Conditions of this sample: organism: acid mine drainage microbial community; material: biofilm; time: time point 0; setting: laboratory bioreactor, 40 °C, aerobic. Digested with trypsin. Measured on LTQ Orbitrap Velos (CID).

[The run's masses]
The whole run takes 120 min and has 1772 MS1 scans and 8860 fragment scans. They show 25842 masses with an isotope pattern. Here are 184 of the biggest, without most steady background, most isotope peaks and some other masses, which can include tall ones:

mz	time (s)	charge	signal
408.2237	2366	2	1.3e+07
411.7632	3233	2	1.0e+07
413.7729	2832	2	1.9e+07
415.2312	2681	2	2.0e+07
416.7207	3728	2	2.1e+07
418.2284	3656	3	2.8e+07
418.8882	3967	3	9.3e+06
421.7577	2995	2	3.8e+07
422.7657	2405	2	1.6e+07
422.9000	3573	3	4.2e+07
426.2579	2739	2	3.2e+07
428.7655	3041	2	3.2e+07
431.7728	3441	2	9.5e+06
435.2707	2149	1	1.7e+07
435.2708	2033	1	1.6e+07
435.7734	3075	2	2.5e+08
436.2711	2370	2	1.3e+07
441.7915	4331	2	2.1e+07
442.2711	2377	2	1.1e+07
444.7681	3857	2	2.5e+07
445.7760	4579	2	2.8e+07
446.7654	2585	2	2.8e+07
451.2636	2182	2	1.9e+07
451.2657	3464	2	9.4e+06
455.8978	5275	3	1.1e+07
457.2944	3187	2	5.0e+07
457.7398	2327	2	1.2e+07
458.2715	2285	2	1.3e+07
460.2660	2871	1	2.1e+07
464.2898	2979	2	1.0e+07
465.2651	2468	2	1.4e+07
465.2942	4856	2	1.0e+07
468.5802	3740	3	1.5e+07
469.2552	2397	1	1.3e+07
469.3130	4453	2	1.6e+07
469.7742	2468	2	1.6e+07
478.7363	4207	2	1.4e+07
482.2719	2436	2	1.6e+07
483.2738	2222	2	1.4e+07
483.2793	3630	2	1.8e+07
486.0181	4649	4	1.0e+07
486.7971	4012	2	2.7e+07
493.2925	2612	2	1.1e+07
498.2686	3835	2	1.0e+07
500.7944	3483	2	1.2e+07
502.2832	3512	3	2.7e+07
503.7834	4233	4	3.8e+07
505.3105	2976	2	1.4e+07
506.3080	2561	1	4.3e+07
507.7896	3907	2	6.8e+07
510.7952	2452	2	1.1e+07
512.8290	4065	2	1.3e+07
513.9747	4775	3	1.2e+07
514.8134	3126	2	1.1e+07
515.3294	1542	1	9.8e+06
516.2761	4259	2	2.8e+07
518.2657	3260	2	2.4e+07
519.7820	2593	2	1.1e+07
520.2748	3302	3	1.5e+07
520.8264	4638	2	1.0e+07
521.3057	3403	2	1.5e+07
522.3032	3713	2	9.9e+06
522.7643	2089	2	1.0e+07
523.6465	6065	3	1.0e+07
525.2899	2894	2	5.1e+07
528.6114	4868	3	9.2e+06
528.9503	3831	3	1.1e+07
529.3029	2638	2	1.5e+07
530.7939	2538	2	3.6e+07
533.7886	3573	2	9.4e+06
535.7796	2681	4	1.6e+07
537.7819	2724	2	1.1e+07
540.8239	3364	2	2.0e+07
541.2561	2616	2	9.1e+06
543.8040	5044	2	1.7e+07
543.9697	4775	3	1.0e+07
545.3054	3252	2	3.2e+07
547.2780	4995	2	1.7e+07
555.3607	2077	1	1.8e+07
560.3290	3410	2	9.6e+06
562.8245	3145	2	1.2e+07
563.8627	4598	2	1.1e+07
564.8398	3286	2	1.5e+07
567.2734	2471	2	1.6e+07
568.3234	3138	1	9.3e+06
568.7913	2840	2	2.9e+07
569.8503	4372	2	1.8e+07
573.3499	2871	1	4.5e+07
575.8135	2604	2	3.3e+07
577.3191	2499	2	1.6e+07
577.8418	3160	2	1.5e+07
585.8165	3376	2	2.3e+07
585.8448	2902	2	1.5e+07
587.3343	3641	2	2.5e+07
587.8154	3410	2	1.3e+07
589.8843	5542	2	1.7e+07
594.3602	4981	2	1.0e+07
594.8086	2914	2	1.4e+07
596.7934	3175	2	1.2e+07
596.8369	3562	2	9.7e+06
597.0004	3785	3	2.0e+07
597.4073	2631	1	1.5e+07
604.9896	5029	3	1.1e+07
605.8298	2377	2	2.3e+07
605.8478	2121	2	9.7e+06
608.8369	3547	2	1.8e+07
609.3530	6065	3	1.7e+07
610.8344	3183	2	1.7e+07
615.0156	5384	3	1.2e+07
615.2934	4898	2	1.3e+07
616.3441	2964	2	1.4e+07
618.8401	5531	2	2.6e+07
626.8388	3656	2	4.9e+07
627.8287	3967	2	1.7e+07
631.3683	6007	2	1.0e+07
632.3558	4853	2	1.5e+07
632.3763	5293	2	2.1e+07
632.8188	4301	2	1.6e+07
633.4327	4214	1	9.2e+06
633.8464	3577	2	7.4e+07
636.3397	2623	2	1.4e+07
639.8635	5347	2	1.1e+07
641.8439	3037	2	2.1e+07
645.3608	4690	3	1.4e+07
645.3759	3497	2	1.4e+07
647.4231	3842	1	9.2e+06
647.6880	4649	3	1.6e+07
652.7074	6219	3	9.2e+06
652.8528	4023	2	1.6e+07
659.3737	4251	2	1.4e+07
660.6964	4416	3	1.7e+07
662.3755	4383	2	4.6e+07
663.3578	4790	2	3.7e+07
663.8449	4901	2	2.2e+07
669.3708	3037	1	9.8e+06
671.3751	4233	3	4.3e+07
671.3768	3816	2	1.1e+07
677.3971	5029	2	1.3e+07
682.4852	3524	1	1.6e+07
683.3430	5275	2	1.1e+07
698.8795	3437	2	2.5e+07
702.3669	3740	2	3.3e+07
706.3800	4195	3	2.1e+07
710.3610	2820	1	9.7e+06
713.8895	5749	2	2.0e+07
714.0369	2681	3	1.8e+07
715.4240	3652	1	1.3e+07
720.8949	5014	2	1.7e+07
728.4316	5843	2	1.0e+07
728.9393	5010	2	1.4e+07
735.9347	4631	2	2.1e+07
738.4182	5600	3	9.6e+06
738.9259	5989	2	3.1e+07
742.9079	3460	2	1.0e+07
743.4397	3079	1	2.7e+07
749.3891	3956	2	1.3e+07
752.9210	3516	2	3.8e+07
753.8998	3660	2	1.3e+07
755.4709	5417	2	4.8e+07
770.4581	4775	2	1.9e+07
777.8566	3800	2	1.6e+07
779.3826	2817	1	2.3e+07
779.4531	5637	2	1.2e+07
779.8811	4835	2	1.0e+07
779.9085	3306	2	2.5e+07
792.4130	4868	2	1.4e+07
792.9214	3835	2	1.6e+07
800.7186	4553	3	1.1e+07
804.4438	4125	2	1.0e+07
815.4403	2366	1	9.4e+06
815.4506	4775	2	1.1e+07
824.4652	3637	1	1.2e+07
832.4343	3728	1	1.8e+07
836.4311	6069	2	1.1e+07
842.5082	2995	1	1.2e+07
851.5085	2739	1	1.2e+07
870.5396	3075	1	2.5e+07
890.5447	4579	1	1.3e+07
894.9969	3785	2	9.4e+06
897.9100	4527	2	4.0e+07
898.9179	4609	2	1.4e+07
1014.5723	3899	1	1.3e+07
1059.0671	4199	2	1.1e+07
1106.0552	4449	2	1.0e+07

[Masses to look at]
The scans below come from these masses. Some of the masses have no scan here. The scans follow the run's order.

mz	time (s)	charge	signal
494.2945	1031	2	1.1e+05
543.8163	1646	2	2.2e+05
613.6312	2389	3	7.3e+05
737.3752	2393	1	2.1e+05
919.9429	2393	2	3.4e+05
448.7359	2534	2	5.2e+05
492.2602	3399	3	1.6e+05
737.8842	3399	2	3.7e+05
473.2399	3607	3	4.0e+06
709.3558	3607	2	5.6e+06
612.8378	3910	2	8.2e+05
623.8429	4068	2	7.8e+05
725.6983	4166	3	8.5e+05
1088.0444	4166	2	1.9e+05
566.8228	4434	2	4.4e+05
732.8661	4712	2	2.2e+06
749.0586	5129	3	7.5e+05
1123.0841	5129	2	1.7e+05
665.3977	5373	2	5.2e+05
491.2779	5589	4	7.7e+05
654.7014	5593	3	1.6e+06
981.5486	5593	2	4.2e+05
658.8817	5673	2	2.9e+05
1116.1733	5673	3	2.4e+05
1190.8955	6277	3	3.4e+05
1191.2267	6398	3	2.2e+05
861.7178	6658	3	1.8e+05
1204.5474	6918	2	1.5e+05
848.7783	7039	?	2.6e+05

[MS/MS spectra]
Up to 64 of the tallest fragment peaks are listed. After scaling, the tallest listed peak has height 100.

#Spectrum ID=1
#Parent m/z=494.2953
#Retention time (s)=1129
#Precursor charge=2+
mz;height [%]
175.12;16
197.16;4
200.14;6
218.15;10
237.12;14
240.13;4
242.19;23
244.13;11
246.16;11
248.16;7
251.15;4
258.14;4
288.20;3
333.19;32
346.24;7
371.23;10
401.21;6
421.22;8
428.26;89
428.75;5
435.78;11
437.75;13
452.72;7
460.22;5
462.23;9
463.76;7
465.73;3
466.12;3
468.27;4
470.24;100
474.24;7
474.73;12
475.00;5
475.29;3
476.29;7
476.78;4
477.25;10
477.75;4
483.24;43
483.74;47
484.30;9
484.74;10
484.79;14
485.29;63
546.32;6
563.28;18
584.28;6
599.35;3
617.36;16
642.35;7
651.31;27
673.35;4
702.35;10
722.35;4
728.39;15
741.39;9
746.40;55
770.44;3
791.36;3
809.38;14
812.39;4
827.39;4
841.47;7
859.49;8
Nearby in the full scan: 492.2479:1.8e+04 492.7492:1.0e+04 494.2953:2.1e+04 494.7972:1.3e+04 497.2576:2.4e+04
Identified fragments: y2-H2O at 200.14 | y2 at 218.15 | b2 at 242.19 | y3 at 346.24 | b3 at 371.23 | y8-H2O++ at 428.75 | y8++ at 437.75 | y4 at 475.29 | p-H2O++ at 485.29 | y5 at 546.32 | y6-H2O at 599.35 | y6 at 617.36 | b6 at 642.35 | y7-H2O at 728.39 | y7 at 746.40 | b7 at 770.44 | b8 at 841.47
Peptide: LKEAAEKAK
Assignment confidence: 0.99

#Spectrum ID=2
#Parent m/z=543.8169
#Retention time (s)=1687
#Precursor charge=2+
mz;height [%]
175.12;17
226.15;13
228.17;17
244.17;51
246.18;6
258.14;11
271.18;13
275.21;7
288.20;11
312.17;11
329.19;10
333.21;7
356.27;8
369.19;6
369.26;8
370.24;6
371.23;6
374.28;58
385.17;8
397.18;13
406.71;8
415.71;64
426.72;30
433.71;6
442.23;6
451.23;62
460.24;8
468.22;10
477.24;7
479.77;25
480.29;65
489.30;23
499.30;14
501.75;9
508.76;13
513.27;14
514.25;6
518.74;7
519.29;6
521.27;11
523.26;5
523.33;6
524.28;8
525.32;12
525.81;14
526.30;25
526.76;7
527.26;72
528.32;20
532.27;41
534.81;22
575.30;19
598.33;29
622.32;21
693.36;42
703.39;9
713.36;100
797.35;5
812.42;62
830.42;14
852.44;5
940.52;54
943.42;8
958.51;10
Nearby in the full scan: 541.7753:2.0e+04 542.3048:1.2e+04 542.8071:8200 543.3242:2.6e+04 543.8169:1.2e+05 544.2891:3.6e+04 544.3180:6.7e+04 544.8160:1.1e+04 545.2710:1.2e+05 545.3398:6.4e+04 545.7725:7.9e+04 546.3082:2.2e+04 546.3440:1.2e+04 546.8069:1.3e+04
Identified fragments: y2 at 275.21 | y3-H2O at 356.27 | b3 at 369.26 | y3 at 374.28 | internal IVND at 442.23 | y4 at 489.30 | p-H2O++ at 534.81 | b5 at 598.33 | b6 at 713.36 | b7 at 812.42 | b8 at 940.52
Peptide: RIVNDDVKK
Assignment confidence: 0.75
Alternative assignments: other (0.25)

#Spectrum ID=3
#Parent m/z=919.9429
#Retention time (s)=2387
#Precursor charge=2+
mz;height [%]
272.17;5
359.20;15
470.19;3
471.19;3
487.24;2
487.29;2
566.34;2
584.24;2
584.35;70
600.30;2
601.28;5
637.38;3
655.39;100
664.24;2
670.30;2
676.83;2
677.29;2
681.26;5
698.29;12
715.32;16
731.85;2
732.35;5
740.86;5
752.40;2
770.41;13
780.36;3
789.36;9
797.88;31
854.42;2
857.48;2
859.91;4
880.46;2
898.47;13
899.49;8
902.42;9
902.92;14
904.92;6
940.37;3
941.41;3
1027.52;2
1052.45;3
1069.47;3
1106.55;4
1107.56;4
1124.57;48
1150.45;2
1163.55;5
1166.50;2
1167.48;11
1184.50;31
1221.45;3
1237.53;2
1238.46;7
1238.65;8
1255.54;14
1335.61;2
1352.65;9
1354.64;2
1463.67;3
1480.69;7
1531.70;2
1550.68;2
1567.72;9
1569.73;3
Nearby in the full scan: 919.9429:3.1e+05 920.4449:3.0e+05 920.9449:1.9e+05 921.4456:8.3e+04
Identified fragments: y2 at 272.17 | y3 at 359.20 | internal PEQD at 470.19 | internal NQNN at 471.19 | b4 at 487.24 | y4 at 487.29 | y5-H2O at 566.34 | b5-NH3 at 584.24 | y5 at 584.35 | b5 at 601.28 | y6-H2O at 637.38 | y6 at 655.39 | y12++ at 676.83 | b6-NH3 at 698.29 | b6 at 715.32 | b13-H2O++ at 731.85 | y13-NH3++ at 732.35 | y13++ at 740.86 | y7-H2O at 752.40 | y7 at 770.41 | y14-NH3++ at 789.36 | y14++ at 797.88 | y15++ at 854.42 | y8-H2O at 880.46 | y8 at 898.47 | b8 at 941.41 | y9 at 1027.52 | b9-NH3 at 1052.45 | b9 at 1069.47 | y10-H2O at 1106.55 | y10-H2O M+1 at 1107.56 | y10 at 1124.57 | b10-H2O at 1166.50 | b10-NH3 at 1167.48 | b10 at 1184.50 | b11-H2O at 1237.53 | b11 at 1255.54 | y12-NH3 at 1335.61 | y12 at 1352.65 | b13-NH3 at 1463.67 | b13 at 1480.69 | b14-NH3 at 1550.68 | b14 at 1567.72
Peptide: MINQNNPEQDAPKSPR
Assignment confidence: 0.99

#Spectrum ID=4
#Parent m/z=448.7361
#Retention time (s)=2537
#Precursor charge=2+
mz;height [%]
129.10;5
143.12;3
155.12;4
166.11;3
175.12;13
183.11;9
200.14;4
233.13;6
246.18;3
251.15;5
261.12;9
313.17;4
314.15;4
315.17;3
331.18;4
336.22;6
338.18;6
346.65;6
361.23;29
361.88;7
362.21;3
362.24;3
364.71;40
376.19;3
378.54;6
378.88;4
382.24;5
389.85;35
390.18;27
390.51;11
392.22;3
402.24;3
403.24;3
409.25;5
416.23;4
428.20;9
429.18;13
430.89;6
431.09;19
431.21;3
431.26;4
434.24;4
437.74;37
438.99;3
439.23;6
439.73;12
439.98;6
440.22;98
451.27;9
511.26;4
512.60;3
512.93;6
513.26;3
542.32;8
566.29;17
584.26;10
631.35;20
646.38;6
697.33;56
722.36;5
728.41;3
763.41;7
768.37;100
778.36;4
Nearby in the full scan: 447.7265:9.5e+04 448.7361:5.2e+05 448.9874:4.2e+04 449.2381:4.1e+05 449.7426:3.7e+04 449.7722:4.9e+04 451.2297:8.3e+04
Identified fragments: y1 at 175.12 | b2-NH3 at 183.11 | b2 at 200.14 | b3-H2O at 313.17 | b3-NH3 at 314.15 | b3 at 331.18 | y2 at 338.18 | b4-H2O at 428.20 | b4-NH3 at 429.18 | y3-NH3 at 434.24 | p-H2O++ at 439.73 | p-NH3++ at 440.22 | y3 at 451.27 | y4 at 566.29 | y5 at 697.33 | b6 at 722.36 | y6 at 768.37
Peptide: KAMDLYR
Assignment confidence: 0.99

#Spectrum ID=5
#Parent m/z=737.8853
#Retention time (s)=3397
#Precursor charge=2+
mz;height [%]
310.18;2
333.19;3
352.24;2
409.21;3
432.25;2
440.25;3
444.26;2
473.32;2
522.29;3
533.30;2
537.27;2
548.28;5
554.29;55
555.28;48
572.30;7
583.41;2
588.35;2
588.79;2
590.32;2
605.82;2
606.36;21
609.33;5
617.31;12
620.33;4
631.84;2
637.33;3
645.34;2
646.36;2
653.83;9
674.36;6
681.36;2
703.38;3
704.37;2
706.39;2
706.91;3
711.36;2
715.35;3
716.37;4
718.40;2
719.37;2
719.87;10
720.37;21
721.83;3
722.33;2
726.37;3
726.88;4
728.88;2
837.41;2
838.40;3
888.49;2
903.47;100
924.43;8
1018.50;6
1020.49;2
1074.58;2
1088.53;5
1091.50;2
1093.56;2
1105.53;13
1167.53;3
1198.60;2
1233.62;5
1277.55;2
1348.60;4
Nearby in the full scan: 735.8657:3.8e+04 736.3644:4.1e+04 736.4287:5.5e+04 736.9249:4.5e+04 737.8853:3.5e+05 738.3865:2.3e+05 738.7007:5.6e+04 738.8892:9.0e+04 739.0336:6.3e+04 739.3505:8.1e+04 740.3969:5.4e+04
Identified fragments: y3 at 333.19 | b3-H2O at 352.24 | y4 at 432.25 | b4-NH3 at 440.25 | y5 at 533.30 | b5-H2O at 554.29 | b5-NH3 at 555.28 | b5 at 572.30 | y11++ at 617.31 | y6 at 620.33 | p-H2O++ at 728.88 | b7-NH3 at 838.40 | y8 at 903.47 | y9 at 1018.50 | y10 at 1105.53 | y11 at 1233.62
Peptide: QLKSDPWSTVASR
Assignment confidence: 0.99

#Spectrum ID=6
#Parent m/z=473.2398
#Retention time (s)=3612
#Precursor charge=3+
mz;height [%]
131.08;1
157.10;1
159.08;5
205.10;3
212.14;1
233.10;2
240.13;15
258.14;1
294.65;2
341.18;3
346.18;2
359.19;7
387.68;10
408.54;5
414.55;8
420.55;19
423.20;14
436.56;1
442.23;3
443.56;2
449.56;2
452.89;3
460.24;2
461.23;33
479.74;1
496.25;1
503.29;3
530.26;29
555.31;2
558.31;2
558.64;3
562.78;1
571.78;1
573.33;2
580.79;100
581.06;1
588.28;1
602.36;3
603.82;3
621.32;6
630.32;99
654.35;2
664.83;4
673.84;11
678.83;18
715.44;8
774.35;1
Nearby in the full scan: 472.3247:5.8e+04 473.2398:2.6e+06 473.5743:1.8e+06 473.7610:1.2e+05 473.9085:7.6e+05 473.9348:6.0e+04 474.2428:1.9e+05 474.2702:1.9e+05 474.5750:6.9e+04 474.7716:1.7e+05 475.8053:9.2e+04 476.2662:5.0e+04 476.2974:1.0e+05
Identified fragments: a2 at 131.08 | b2 at 159.08 | b3-H2O at 240.13 | b3 at 258.14 | y4++ at 294.65 | b4-H2O at 341.18 | b4 at 359.19 | y6++ at 387.68 | y11+++ at 420.55 | y7++ at 423.20 | b5-H2O at 442.23 | y12+++ at 449.56 | b5 at 460.24 | y8++ at 479.74 | y9++ at 530.26 | b6-H2O at 555.31 | y10-H2O++ at 571.78 | b6 at 573.33 | y10++ at 580.79 | y4 at 588.28 | y11-H2O++ at 621.32 | y11++ at 630.32 | y12-H2O++ at 664.83 | y12++ at 673.84 | y6 at 774.35
Peptide: ASVTTIAGEFHER
Assignment confidence: 0.99

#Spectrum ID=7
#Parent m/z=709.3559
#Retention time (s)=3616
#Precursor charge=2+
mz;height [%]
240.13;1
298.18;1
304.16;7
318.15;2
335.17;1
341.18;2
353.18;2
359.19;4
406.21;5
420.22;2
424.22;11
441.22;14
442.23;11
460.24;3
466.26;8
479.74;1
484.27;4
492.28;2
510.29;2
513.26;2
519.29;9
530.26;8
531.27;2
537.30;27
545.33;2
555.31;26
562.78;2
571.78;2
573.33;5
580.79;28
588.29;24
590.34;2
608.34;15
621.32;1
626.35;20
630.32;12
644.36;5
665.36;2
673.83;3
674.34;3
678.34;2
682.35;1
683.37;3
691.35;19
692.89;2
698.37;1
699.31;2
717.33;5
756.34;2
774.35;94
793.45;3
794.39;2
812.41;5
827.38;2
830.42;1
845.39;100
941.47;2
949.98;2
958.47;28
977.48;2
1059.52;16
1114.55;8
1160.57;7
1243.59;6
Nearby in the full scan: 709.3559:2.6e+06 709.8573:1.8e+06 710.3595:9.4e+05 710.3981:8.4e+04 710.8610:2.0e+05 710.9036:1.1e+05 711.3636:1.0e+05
Same neutral mass as scan 6, in a different charge state and at about the same time. Recurring here: scan 6's b6, y4, y6, y8++, y9++, y10++, y11++ and y12++.
Identified fragments: b3-H2O at 240.13 | y2 at 304.16 | b4-H2O at 341.18 | b4 at 359.19 | y3 at 441.22 | b5-H2O at 442.23 | b5 at 460.24 | y8++ at 479.74 | y9++ at 530.26 | b6-H2O at 555.31 | y10-H2O++ at 571.78 | b6 at 573.33 | y10++ at 580.79 | y4 at 588.29 | y11-H2O++ at 621.32 | b7-H2O at 626.35 | y11++ at 630.32 | b7 at 644.36 | y12++ at 673.83 | y12++ M+1 at 674.34 | b8-H2O at 683.37 | y5 at 717.33 | y6-H2O at 756.34 | y6 at 774.35 | b9-H2O at 812.41 | y7-H2O at 827.38 | b9 at 830.42 | y7 at 845.39 | y8 at 958.47 | b10 at 977.48 | y9 at 1059.52 | b11 at 1114.55 | y10 at 1160.57 | b12 at 1243.59
Peptide: ASVTTIAGEFHER
Assignment confidence: 0.99

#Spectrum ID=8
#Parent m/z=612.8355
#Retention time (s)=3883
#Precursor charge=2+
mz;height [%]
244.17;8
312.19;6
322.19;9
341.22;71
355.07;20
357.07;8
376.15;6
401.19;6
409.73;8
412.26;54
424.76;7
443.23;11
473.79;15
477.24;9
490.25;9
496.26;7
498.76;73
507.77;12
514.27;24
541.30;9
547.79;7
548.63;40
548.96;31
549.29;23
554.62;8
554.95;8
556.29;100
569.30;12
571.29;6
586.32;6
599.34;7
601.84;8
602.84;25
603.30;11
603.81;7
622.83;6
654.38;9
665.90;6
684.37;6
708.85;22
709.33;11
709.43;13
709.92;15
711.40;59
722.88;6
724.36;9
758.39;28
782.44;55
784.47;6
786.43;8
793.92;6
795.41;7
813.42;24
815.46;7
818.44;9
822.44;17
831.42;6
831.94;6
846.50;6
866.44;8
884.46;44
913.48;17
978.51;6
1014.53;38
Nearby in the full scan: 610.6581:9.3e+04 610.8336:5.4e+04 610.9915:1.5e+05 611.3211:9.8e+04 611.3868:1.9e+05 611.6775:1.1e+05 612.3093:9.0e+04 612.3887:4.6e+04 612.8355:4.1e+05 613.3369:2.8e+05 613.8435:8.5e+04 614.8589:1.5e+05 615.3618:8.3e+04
Identified fragments: y2 at 244.17 | b3 at 312.19 | y3 at 341.22 | internal PTMA at 401.19 | y4 at 412.26 | b4 at 443.23 | b5-H2O at 496.26 | y10-H2O++ at 498.76 | y10++ at 507.77 | b5 at 514.27 | y5 at 541.30 | y11++ at 556.29 | b6 at 571.29 | y6 at 654.38 | b7 at 684.37 | y7 at 711.40 | y8 at 782.44 | b8-H2O at 795.41 | b8 at 813.42 | b9-H2O at 866.44 | b9 at 884.46 | y9 at 913.48 | y10 at 1014.53
Peptide: LPTMAGLEAPPK
Assignment confidence: 0.99

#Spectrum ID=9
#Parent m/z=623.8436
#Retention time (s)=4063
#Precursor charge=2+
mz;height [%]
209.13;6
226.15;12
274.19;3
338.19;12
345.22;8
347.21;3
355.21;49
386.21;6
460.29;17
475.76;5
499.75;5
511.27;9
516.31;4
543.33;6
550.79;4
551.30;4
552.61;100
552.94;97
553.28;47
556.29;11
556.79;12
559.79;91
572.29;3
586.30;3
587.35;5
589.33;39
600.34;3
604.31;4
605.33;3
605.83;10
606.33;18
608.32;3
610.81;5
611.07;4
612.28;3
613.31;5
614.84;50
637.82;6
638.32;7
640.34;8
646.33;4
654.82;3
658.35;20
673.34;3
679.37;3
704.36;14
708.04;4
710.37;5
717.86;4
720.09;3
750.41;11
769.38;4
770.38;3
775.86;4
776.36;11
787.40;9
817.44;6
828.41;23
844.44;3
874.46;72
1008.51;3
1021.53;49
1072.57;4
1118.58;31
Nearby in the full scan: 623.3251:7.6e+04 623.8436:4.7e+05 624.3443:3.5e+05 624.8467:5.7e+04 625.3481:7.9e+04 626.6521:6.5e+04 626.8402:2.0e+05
Identified fragments: b2-NH3 at 209.13 | b2 at 226.15 | y3 at 347.21 | b3-H2O at 355.21 | y4 at 460.29 | y9++ at 511.27 | b5 at 543.33 | y10-H2O++ at 550.79 | y10-H2O++ M+1 at 551.30 | y10++ at 559.79 | y5 at 589.33 | p-H2O++ at 614.84 | b6-H2O at 640.34 | b6 at 658.35 | y6 at 704.36 | b7-H2O at 769.38 | b7-NH3 at 770.38 | b7 at 787.40 | y7 at 817.44 | y8 at 874.46 | y9 at 1021.53 | b10 at 1072.57 | y10 at 1118.58
Peptide: KPFGLDELTAR
Assignment confidence: 0.99

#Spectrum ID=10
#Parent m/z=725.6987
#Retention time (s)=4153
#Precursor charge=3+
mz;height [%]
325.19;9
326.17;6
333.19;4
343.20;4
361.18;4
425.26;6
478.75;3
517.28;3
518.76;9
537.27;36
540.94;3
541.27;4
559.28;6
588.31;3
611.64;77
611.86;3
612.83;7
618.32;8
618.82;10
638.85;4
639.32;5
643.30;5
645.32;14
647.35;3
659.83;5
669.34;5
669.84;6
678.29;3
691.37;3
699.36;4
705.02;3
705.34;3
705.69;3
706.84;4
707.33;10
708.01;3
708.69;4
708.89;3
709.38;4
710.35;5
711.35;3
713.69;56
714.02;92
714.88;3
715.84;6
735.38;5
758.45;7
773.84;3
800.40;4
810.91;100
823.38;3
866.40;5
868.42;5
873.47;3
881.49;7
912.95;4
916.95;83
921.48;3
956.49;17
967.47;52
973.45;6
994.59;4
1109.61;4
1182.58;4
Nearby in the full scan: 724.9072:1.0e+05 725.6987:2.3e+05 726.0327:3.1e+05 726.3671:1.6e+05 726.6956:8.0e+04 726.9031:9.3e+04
Identified fragments: b3-H2O at 325.19 | b3-NH3 at 326.17 | y3 at 333.19 | b3 at 343.20 | y9++ at 518.76 | b5-H2O at 537.27 | y5-H2O at 541.27 | y5 at 559.28 | y16+++ at 611.64 | y11++ at 618.82 | y17+++ at 645.32 | y12++ at 669.34 | y12++ M+1 at 669.84 | b14-NH3++ at 800.40 | y14++ at 810.91 | y15++ at 868.42 | b16-H2O++ at 912.95 | y16++ at 916.95 | y17++ at 967.47
Peptide: QLTPDPWTTVGTRYPEGTR
Assignment confidence: 0.99

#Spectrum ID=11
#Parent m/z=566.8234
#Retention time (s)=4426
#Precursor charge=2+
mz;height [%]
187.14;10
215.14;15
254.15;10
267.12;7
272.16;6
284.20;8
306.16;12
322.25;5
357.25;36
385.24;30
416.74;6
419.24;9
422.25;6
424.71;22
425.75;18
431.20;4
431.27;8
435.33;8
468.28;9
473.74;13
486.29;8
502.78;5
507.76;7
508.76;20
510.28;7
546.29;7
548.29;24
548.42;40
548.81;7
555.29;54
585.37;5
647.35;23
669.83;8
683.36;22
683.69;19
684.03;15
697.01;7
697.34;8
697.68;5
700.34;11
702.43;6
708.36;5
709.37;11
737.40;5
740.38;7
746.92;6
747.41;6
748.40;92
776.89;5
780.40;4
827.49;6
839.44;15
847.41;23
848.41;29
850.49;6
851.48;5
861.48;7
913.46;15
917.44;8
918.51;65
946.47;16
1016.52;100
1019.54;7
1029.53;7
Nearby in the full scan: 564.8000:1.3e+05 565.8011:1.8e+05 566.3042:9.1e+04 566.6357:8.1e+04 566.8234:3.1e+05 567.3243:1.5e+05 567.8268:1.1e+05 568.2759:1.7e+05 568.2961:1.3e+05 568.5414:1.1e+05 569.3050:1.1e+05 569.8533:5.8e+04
Identified fragments: a2 at 187.14 | b2 at 215.14 | b3-H2O at 254.15 | b3 at 272.16 | y2 at 306.16 | a4 at 357.25 | b4 at 385.24 | y3 at 419.24 | b5-H2O at 468.28 | b5 at 486.29 | y9++ at 510.28 | y4 at 548.29 | y5 at 647.35 | y6 at 748.40 | b8 at 827.49 | y7 at 861.48 | y8 at 918.51
Peptide: ITGITVELMR
Assignment confidence: 0.99

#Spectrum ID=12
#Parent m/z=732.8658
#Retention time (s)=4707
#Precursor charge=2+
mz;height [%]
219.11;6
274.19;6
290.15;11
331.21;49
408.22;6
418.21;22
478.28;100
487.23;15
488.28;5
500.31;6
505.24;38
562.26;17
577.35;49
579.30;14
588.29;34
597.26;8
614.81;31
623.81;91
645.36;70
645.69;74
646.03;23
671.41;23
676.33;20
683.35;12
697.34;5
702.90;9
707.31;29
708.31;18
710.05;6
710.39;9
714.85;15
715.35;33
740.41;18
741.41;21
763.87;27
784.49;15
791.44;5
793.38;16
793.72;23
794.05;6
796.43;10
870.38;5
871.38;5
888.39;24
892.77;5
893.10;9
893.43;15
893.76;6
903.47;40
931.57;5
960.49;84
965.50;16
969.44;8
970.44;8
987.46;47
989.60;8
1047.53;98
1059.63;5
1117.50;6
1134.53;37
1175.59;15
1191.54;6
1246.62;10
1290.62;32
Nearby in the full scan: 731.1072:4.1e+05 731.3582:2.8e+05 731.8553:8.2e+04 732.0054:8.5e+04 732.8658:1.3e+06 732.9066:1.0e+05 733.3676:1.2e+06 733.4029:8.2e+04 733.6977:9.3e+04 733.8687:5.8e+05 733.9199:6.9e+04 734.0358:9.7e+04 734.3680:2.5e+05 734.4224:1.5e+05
Identified fragments: b2 at 219.11 | y2 at 274.19 | b3 at 290.15 | y3 at 331.21 | b4 at 418.21 | y4 at 478.28 | b5-H2O at 487.23 | b5 at 505.24 | b6 at 562.26 | y5 at 577.35 | y10-H2O++ at 579.30 | y10++ at 588.29 | y11-H2O++ at 614.81 | y11++ at 623.81 | y12++ at 697.34 | b7-H2O at 707.31 | y6 at 740.41 | b8-H2O at 870.38 | b8-H2O M+1 at 871.38 | b8 at 888.39 | y7 at 903.47 | y8 at 960.49 | b9-H2O at 969.44 | b9-NH3 at 970.44 | b9 at 987.46 | y9 at 1047.53 | b10-NH3 at 1117.50 | b10 at 1134.53 | y10 at 1175.59 | b11 at 1191.54 | y11 at 1246.62 | b12 at 1290.62
Peptide: AFAQSGYYVFGVR
Assignment confidence: 0.99

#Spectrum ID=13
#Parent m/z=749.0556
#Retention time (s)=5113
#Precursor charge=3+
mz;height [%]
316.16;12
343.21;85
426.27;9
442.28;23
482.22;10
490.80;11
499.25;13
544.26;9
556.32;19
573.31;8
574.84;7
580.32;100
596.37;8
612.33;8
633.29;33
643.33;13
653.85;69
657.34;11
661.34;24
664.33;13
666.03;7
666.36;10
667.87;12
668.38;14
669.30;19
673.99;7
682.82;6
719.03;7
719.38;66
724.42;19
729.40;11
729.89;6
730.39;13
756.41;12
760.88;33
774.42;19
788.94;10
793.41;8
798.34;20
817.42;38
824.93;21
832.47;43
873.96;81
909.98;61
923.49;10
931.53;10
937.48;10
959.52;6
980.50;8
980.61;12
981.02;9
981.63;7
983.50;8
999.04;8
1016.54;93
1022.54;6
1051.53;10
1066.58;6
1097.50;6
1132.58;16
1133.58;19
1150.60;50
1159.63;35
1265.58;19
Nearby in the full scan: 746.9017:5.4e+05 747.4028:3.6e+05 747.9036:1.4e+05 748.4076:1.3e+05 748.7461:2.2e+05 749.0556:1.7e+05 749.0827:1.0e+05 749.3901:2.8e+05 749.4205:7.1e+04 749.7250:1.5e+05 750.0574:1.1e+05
Identified fragments: b5-NH3 at 482.22 | b9++ at 490.80 | b5 at 499.25 | b11++ at 574.84 | b6 at 612.33 | y11++ at 633.29 | b13++ at 667.87 | b13++ M+1 at 668.38 | y5 at 669.30 | y12++ at 682.82 | b14++ at 724.42 | y13++ at 760.88 | b15++ at 788.94 | y6 at 798.34 | y14++ at 817.42 | y15++ at 873.96 | y16++ at 923.49 | y9 at 1097.50 | y11 at 1265.58
Peptide: VGENVLIRVPAGEIEYEVCR
Assignment confidence: 0.99

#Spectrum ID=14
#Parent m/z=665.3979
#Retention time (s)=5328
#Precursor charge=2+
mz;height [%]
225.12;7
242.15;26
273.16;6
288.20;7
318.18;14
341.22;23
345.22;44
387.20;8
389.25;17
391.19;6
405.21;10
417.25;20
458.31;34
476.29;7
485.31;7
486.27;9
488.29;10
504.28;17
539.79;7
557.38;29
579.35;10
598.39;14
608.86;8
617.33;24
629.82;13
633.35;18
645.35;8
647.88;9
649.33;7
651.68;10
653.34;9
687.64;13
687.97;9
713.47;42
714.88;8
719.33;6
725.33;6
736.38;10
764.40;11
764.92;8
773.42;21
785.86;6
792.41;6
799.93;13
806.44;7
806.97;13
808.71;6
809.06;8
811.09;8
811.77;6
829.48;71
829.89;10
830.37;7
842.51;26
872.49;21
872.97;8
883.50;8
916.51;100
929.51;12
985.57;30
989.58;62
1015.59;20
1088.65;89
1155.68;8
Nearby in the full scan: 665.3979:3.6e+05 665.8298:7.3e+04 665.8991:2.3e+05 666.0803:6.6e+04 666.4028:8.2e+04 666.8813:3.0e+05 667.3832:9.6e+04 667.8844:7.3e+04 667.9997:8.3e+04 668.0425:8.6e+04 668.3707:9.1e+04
Identified fragments: b2-NH3 at 225.12 | b2 at 242.15 | y2 at 288.20 | b3 at 341.22 | y3 at 345.22 | y4 at 458.31 | b4 at 488.29 | y5 at 557.38 | y11++ at 608.86 | b5 at 617.33 | y7 at 713.47 | b7 at 773.42 | y8 at 842.51 | b8 at 872.49 | b9 at 985.57 | y9 at 989.58 | y10 at 1088.65 | b11 at 1155.68
Peptide: IQVFEGVVIGLR
Assignment confidence: 0.99

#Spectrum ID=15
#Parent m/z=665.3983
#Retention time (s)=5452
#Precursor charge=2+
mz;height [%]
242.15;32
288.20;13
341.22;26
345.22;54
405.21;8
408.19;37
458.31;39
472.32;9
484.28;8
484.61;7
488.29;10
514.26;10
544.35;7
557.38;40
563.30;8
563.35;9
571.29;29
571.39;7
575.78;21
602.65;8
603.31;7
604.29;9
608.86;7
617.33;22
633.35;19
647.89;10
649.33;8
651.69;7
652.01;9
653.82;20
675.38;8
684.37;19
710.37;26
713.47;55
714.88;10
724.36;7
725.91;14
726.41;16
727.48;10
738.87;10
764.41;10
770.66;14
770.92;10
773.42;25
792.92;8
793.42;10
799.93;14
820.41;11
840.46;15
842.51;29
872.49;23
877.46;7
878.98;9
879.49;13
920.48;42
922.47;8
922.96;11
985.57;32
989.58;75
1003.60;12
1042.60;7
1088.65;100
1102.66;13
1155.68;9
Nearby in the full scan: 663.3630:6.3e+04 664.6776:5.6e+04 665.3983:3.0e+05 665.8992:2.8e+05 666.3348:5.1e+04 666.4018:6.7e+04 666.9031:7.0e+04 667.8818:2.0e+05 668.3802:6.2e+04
The same precursor as scan 14, but 2 min later. Shared peaks include that scan's y3, y4, y5, y7, y8, y9, y10 and y11++.
Identified fragments: b2 at 242.15 | y2 at 288.20 | b3 at 341.22 | y3 at 345.22 | y4 at 458.31 | b4 at 488.29 | y5 at 557.38 | y11++ at 608.86 | b5 at 617.33 | y7 at 713.47 | b7 at 773.42 | y8 at 842.51 | b8 at 872.49 | b9 at 985.57 | y9 at 989.58 | b10 at 1042.60 | y10 at 1088.65 | b11 at 1155.68
Peptide: IQVFEGVVIGLR
Assignment confidence: 0.99

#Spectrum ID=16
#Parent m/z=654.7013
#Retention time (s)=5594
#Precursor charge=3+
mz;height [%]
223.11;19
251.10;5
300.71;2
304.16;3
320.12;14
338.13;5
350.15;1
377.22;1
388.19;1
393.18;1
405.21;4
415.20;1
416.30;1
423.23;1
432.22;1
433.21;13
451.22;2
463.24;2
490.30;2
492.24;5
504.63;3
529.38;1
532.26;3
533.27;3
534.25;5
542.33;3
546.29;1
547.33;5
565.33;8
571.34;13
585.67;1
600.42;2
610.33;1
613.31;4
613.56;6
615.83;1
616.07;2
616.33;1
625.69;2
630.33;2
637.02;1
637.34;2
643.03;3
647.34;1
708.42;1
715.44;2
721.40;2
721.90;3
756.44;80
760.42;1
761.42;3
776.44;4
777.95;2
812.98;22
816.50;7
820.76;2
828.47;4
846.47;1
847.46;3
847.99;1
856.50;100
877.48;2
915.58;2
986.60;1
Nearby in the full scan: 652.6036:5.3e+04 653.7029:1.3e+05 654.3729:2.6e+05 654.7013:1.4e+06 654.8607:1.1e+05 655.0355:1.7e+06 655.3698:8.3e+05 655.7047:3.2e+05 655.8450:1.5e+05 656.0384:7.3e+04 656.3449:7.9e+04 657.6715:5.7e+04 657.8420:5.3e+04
Identified fragments: a2 at 223.11 | b2 at 251.10 | y5++ at 300.71 | b3-H2O at 320.12 | b3 at 338.13 | y3 at 416.30 | b4-H2O at 433.21 | b4 at 451.22 | y4 at 529.38 | y14+++ at 542.33 | y15+++ at 571.34 | y5 at 600.42 | y16+++ at 625.69 | y6 at 715.44 | y13++ at 756.44 | y14++ at 812.98 | y15-NH3++ at 847.99 | y15++ at 856.50
Peptide: SYSLPSEIKELDAILKR
Assignment confidence: 0.90

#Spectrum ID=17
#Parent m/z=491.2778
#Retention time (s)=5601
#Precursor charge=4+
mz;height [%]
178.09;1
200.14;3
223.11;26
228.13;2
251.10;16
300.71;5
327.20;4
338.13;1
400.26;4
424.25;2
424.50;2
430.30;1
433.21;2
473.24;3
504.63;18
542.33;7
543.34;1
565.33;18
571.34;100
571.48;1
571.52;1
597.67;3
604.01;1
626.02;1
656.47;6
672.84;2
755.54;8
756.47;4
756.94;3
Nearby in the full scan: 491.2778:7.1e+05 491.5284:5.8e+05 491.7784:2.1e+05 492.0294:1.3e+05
Same neutral mass as scan 16, at another charge and at about the same time. The peaks in common include scan 16's b2, b3, y5++, y14+++ and y15+++.
Identified fragments: y3-NH3++ at 200.14 | a2 at 223.11 | b2 at 251.10 | y5++ at 300.71 | b3 at 338.13 | y10+++ at 400.26 | b4-H2O at 433.21 | y13+++ at 504.63 | y14+++ at 542.33 | y9++ at 543.34 | y15+++ at 571.34 | b12-H2O++ at 672.84
Peptide: SYSLPSEIKELDAILKR
Assignment confidence: 0.90

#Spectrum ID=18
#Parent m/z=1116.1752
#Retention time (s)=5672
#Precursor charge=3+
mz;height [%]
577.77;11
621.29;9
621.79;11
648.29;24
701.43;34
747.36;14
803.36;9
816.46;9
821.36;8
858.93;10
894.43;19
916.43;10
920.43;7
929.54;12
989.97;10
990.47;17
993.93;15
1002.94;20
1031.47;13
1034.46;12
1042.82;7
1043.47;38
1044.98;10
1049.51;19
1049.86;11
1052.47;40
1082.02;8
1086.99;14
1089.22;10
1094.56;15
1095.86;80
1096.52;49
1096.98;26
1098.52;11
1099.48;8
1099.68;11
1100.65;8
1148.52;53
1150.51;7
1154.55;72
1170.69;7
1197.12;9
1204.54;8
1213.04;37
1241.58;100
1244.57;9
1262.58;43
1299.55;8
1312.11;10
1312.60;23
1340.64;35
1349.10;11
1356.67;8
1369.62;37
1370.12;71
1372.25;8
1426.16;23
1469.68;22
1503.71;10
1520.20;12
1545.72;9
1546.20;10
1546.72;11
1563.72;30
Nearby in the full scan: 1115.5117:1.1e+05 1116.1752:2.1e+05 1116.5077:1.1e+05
Identified fragments: y9++ at 577.77 | y10++ at 621.29 | y10++ M+1 at 621.79 | y5 at 648.29 | y6 at 747.36 | b8-H2O at 803.36 | b8 at 821.36 | y14++ at 858.93 | y7 at 894.43 | y15++ at 916.43 | b9 at 920.43 | y16++ at 989.97 | y16++ M+1 at 990.47 | b18-H2O++ at 993.93 | b18++ at 1002.94 | b10-H2O at 1031.47 | y27+++ at 1042.82 | b19-H2O++ at 1043.47 | b19++ at 1052.47 | b20-H2O++ at 1086.99 | y19++ at 1148.52 | y9 at 1154.55 | y20-NH3++ at 1204.54 | y20++ at 1213.04 | y10 at 1241.58 | y21++ at 1262.58 | y22++ at 1312.11 | y22++ M+1 at 1312.60 | y11 at 1340.64 | b24++ at 1349.10 | y23++ at 1369.62 | y23++ M+1 at 1370.12 | y24++ at 1426.16 | y25++ at 1469.68 | y12 at 1503.71 | y26++ at 1520.20 | y27++ at 1563.72
Peptide: SMSTSLDVVEGMQ(deam)FDRGYVSPYFVTDQER isolated at M+2
Assignment confidence: 0.90

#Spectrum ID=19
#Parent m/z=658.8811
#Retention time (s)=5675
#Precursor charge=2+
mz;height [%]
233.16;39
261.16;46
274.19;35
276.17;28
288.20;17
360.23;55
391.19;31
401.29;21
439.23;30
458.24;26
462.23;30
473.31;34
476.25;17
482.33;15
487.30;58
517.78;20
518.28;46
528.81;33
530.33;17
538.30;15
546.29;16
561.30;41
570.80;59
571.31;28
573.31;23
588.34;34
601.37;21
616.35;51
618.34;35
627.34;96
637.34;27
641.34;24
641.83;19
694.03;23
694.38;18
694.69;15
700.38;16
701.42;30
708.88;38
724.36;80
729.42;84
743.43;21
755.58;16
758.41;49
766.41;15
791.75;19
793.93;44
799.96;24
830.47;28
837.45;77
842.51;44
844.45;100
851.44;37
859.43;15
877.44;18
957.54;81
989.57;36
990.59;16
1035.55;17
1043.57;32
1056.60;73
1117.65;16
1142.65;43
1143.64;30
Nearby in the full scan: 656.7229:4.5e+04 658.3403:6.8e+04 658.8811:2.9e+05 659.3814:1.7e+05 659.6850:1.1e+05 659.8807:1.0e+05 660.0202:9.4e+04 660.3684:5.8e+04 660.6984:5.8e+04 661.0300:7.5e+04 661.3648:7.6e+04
Identified fragments: a2 at 233.16 | b2 at 261.16 | y2 at 274.19 | b3 at 360.23 | b4 at 473.31 | y4 at 487.30 | y9++ at 528.81 | b5 at 588.34 | y5 at 616.35 | b6 at 701.42 | y6 at 729.42 | b7 at 830.47 | y7 at 844.45 | y8 at 957.54 | b9 at 1043.57 | y9 at 1056.60 | b10 at 1142.65
Peptide: IFVLDLENVVR
Assignment confidence: 0.99

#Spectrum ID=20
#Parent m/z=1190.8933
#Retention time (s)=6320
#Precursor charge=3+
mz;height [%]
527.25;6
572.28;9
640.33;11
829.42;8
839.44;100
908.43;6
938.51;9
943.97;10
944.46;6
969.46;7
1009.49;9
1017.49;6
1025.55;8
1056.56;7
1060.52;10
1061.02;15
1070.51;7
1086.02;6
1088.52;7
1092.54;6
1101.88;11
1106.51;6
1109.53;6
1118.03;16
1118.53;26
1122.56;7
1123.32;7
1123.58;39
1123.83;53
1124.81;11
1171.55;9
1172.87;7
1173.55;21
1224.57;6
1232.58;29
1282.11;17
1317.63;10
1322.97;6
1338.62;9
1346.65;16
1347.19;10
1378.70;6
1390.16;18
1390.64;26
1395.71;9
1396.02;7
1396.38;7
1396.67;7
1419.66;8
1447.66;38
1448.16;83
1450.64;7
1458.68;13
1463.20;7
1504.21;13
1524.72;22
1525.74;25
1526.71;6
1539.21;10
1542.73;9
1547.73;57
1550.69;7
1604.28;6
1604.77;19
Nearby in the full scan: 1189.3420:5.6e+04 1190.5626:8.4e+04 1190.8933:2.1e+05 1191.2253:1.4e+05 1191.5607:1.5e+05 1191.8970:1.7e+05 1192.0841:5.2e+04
Identified fragments: y15++ at 829.42 | y8 at 908.43 | y9 at 1009.49 | y19++ at 1060.52 | y19++ M+1 at 1061.02 | b11-H2O at 1088.52 | b11 at 1106.51 | y20-NH3++ at 1109.53 | y20++ at 1118.03 | y20++ M+1 at 1118.53 | y10 at 1122.56 | y21-NH3++ at 1173.55 | b23++ at 1224.57 | y22++ at 1232.58 | y23++ at 1282.11 | b13-H2O at 1317.63 | y24++ at 1346.65 | y25++ at 1390.16 | b27++ at 1447.66 | b27++ M+1 at 1448.16 | b14 at 1450.64 | y27++ at 1504.21 | y28-NH3++ at 1539.21 | y28++ at 1547.73 | b30++ at 1604.28 | b30++ M+1 at 1604.77
Peptide: SSSTISIDSEVTQDSFNNGIVHEITTMELAGMR isolated at M+1
Assignment confidence: 0.90

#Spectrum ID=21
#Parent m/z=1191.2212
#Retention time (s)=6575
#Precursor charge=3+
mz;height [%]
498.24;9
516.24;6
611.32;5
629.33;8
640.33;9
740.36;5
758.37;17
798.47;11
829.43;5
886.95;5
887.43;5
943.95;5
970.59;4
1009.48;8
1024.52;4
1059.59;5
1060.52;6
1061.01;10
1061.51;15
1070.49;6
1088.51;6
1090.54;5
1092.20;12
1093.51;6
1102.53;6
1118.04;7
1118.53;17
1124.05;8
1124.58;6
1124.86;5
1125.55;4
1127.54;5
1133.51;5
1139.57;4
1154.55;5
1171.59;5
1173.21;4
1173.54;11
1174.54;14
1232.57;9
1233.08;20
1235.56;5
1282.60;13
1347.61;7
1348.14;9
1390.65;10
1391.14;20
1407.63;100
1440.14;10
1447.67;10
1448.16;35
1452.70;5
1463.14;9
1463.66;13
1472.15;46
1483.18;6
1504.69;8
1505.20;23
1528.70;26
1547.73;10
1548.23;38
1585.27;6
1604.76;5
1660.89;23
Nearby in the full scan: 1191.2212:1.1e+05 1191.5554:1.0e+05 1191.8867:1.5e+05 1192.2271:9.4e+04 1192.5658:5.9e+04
Identified fragments: y15++ at 829.43 | y16++ at 886.95 | y17++ at 943.95 | y9 at 1009.48 | y19++ at 1061.01 | y19++ M+1 at 1061.51 | b11-H2O at 1088.51 | y20++ at 1118.53 | y21-H2O++ at 1173.54 | y22++ at 1233.08 | y23++ at 1282.60 | y25++ at 1390.65 | y25++ M+1 at 1391.14 | b27++ at 1448.16 | y27++ at 1504.69 | y27++ M+1 at 1505.20 | y28++ at 1548.23 | b30++ at 1604.76
Peptide: SSSTISIDSEVTQDSFNN(deam)GIVHEITTMELAGMR isolated at M+1
Assignment confidence: 0.85
Alternative assignments: other (0.15)

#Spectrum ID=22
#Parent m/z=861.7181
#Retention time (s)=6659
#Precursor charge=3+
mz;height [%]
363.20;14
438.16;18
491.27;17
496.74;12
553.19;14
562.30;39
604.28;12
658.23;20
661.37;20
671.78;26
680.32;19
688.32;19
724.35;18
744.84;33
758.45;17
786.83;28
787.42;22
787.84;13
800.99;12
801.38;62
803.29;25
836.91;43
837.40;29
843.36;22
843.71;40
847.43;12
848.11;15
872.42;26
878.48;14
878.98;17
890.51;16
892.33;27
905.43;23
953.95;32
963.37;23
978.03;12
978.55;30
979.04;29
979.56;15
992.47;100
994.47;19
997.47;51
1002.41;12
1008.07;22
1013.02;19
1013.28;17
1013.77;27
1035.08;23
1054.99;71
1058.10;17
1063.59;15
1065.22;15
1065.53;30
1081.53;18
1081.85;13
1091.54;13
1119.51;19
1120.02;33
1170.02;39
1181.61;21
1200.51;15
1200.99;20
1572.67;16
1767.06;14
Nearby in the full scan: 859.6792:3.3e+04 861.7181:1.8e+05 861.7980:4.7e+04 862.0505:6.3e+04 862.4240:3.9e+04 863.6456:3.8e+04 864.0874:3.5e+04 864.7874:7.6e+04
Identified fragments: y3 at 363.20 | y4 at 491.27 | y9++ at 496.74 | y5 at 562.30 | b6-H2O at 658.23 | y6 at 661.37 | b12-H2O++ at 671.78 | y12++ at 680.32 | y13++ at 744.84 | b14-H2O++ at 786.83 | y14++ at 801.38 | y15++ at 836.91 | y16++ at 872.42 | b8-H2O at 892.33 | y8 at 905.43 | y17++ at 953.95 | b9-H2O at 963.37 | y9 at 992.47 | y18++ at 997.47 | b18-NH3++ at 1002.41 | y19++ at 1054.99 | y10 at 1091.54 | y20++ at 1119.51 | y20++ M+1 at 1120.02 | y21++ at 1170.02 | b14-H2O at 1572.67
Peptide: ENTEDSYAAIEHMVSDEVAQCLK isolated at M+1
Assignment confidence: 0.99

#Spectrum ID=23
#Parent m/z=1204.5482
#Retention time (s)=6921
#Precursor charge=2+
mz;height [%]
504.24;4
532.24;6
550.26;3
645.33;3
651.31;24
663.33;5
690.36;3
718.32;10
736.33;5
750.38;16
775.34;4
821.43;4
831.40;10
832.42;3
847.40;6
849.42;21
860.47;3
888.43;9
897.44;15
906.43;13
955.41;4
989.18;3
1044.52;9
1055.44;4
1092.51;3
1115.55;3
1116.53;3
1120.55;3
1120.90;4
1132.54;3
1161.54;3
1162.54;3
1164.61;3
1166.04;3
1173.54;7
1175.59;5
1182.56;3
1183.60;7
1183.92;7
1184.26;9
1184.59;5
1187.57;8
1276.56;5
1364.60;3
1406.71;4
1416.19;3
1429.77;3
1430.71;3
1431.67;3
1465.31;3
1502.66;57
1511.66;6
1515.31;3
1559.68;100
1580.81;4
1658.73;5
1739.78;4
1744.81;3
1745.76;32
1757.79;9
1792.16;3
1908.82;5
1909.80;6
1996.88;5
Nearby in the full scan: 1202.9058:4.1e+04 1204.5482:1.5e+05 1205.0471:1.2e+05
Identified fragments: y4 at 504.24 | b6-H2O at 645.33 | y5 at 651.31 | b6 at 663.33 | y6 at 750.38 | b7-H2O at 831.40 | b7 at 849.42 | b8-H2O at 888.43 | y7 at 897.44 | b8 at 906.43 | y8 at 1044.52 | b10 at 1132.54 | y9 at 1173.54 | y10 at 1276.56 | b12 at 1364.60 | y12 at 1502.66 | b13 at 1511.66 | y13 at 1559.68 | b14 at 1658.73 | b15-H2O at 1739.78 | y14 at 1745.76 | b15 at 1757.79 | y15 at 1908.82
Peptide: IADLSYWGPECEFFVFDDVR
Assignment confidence: 0.99

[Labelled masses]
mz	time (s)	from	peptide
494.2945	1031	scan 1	LKEAAEKAK
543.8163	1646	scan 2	RIVNDDVKK (uncertain)
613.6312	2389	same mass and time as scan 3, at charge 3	MINQNNPEQDAPKSPR
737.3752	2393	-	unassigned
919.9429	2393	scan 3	MINQNNPEQDAPKSPR
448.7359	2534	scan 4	KAMDLYR
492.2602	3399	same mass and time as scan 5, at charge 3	QLKSDPWSTVASR
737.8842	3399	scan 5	QLKSDPWSTVASR
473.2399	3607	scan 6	ASVTTIAGEFHER
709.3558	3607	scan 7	ASVTTIAGEFHER
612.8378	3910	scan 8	LPTMAGLEAPPK
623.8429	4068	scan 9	KPFGLDELTAR
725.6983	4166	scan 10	QLTPDPWTTVGTRYPEGTR
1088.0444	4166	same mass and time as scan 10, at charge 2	QLTPDPWTTVGTRYPEGTR
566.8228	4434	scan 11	ITGITVELMR
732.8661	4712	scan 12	AFAQSGYYVFGVR
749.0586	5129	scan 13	VGENVLIRVPAGEIEYEVCR
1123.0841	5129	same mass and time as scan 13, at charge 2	VGENVLIRVPAGEIEYEVCR
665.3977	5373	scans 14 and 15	IQVFEGVVIGLR
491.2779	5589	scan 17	SYSLPSEIKELDAILKR
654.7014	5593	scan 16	SYSLPSEIKELDAILKR
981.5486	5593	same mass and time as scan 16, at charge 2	SYSLPSEIKELDAILKR
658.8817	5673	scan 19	IFVLDLENVVR
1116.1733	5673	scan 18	SMSTSLDVVEGMQ(deam)FDRGYVSPYFVTDQER isolated at M+2
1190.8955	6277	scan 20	SSSTISIDSEVTQDSFNNGIVHEITTMELAGMR isolated at M+1
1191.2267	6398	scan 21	SSSTISIDSEVTQDSFNN(deam)GIVHEITTMELAGMR isolated at M+1
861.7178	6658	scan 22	ENTEDSYAAIEHMVSDEVAQCLK isolated at M+1
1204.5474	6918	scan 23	IADLSYWGPECEFFVFDDVR
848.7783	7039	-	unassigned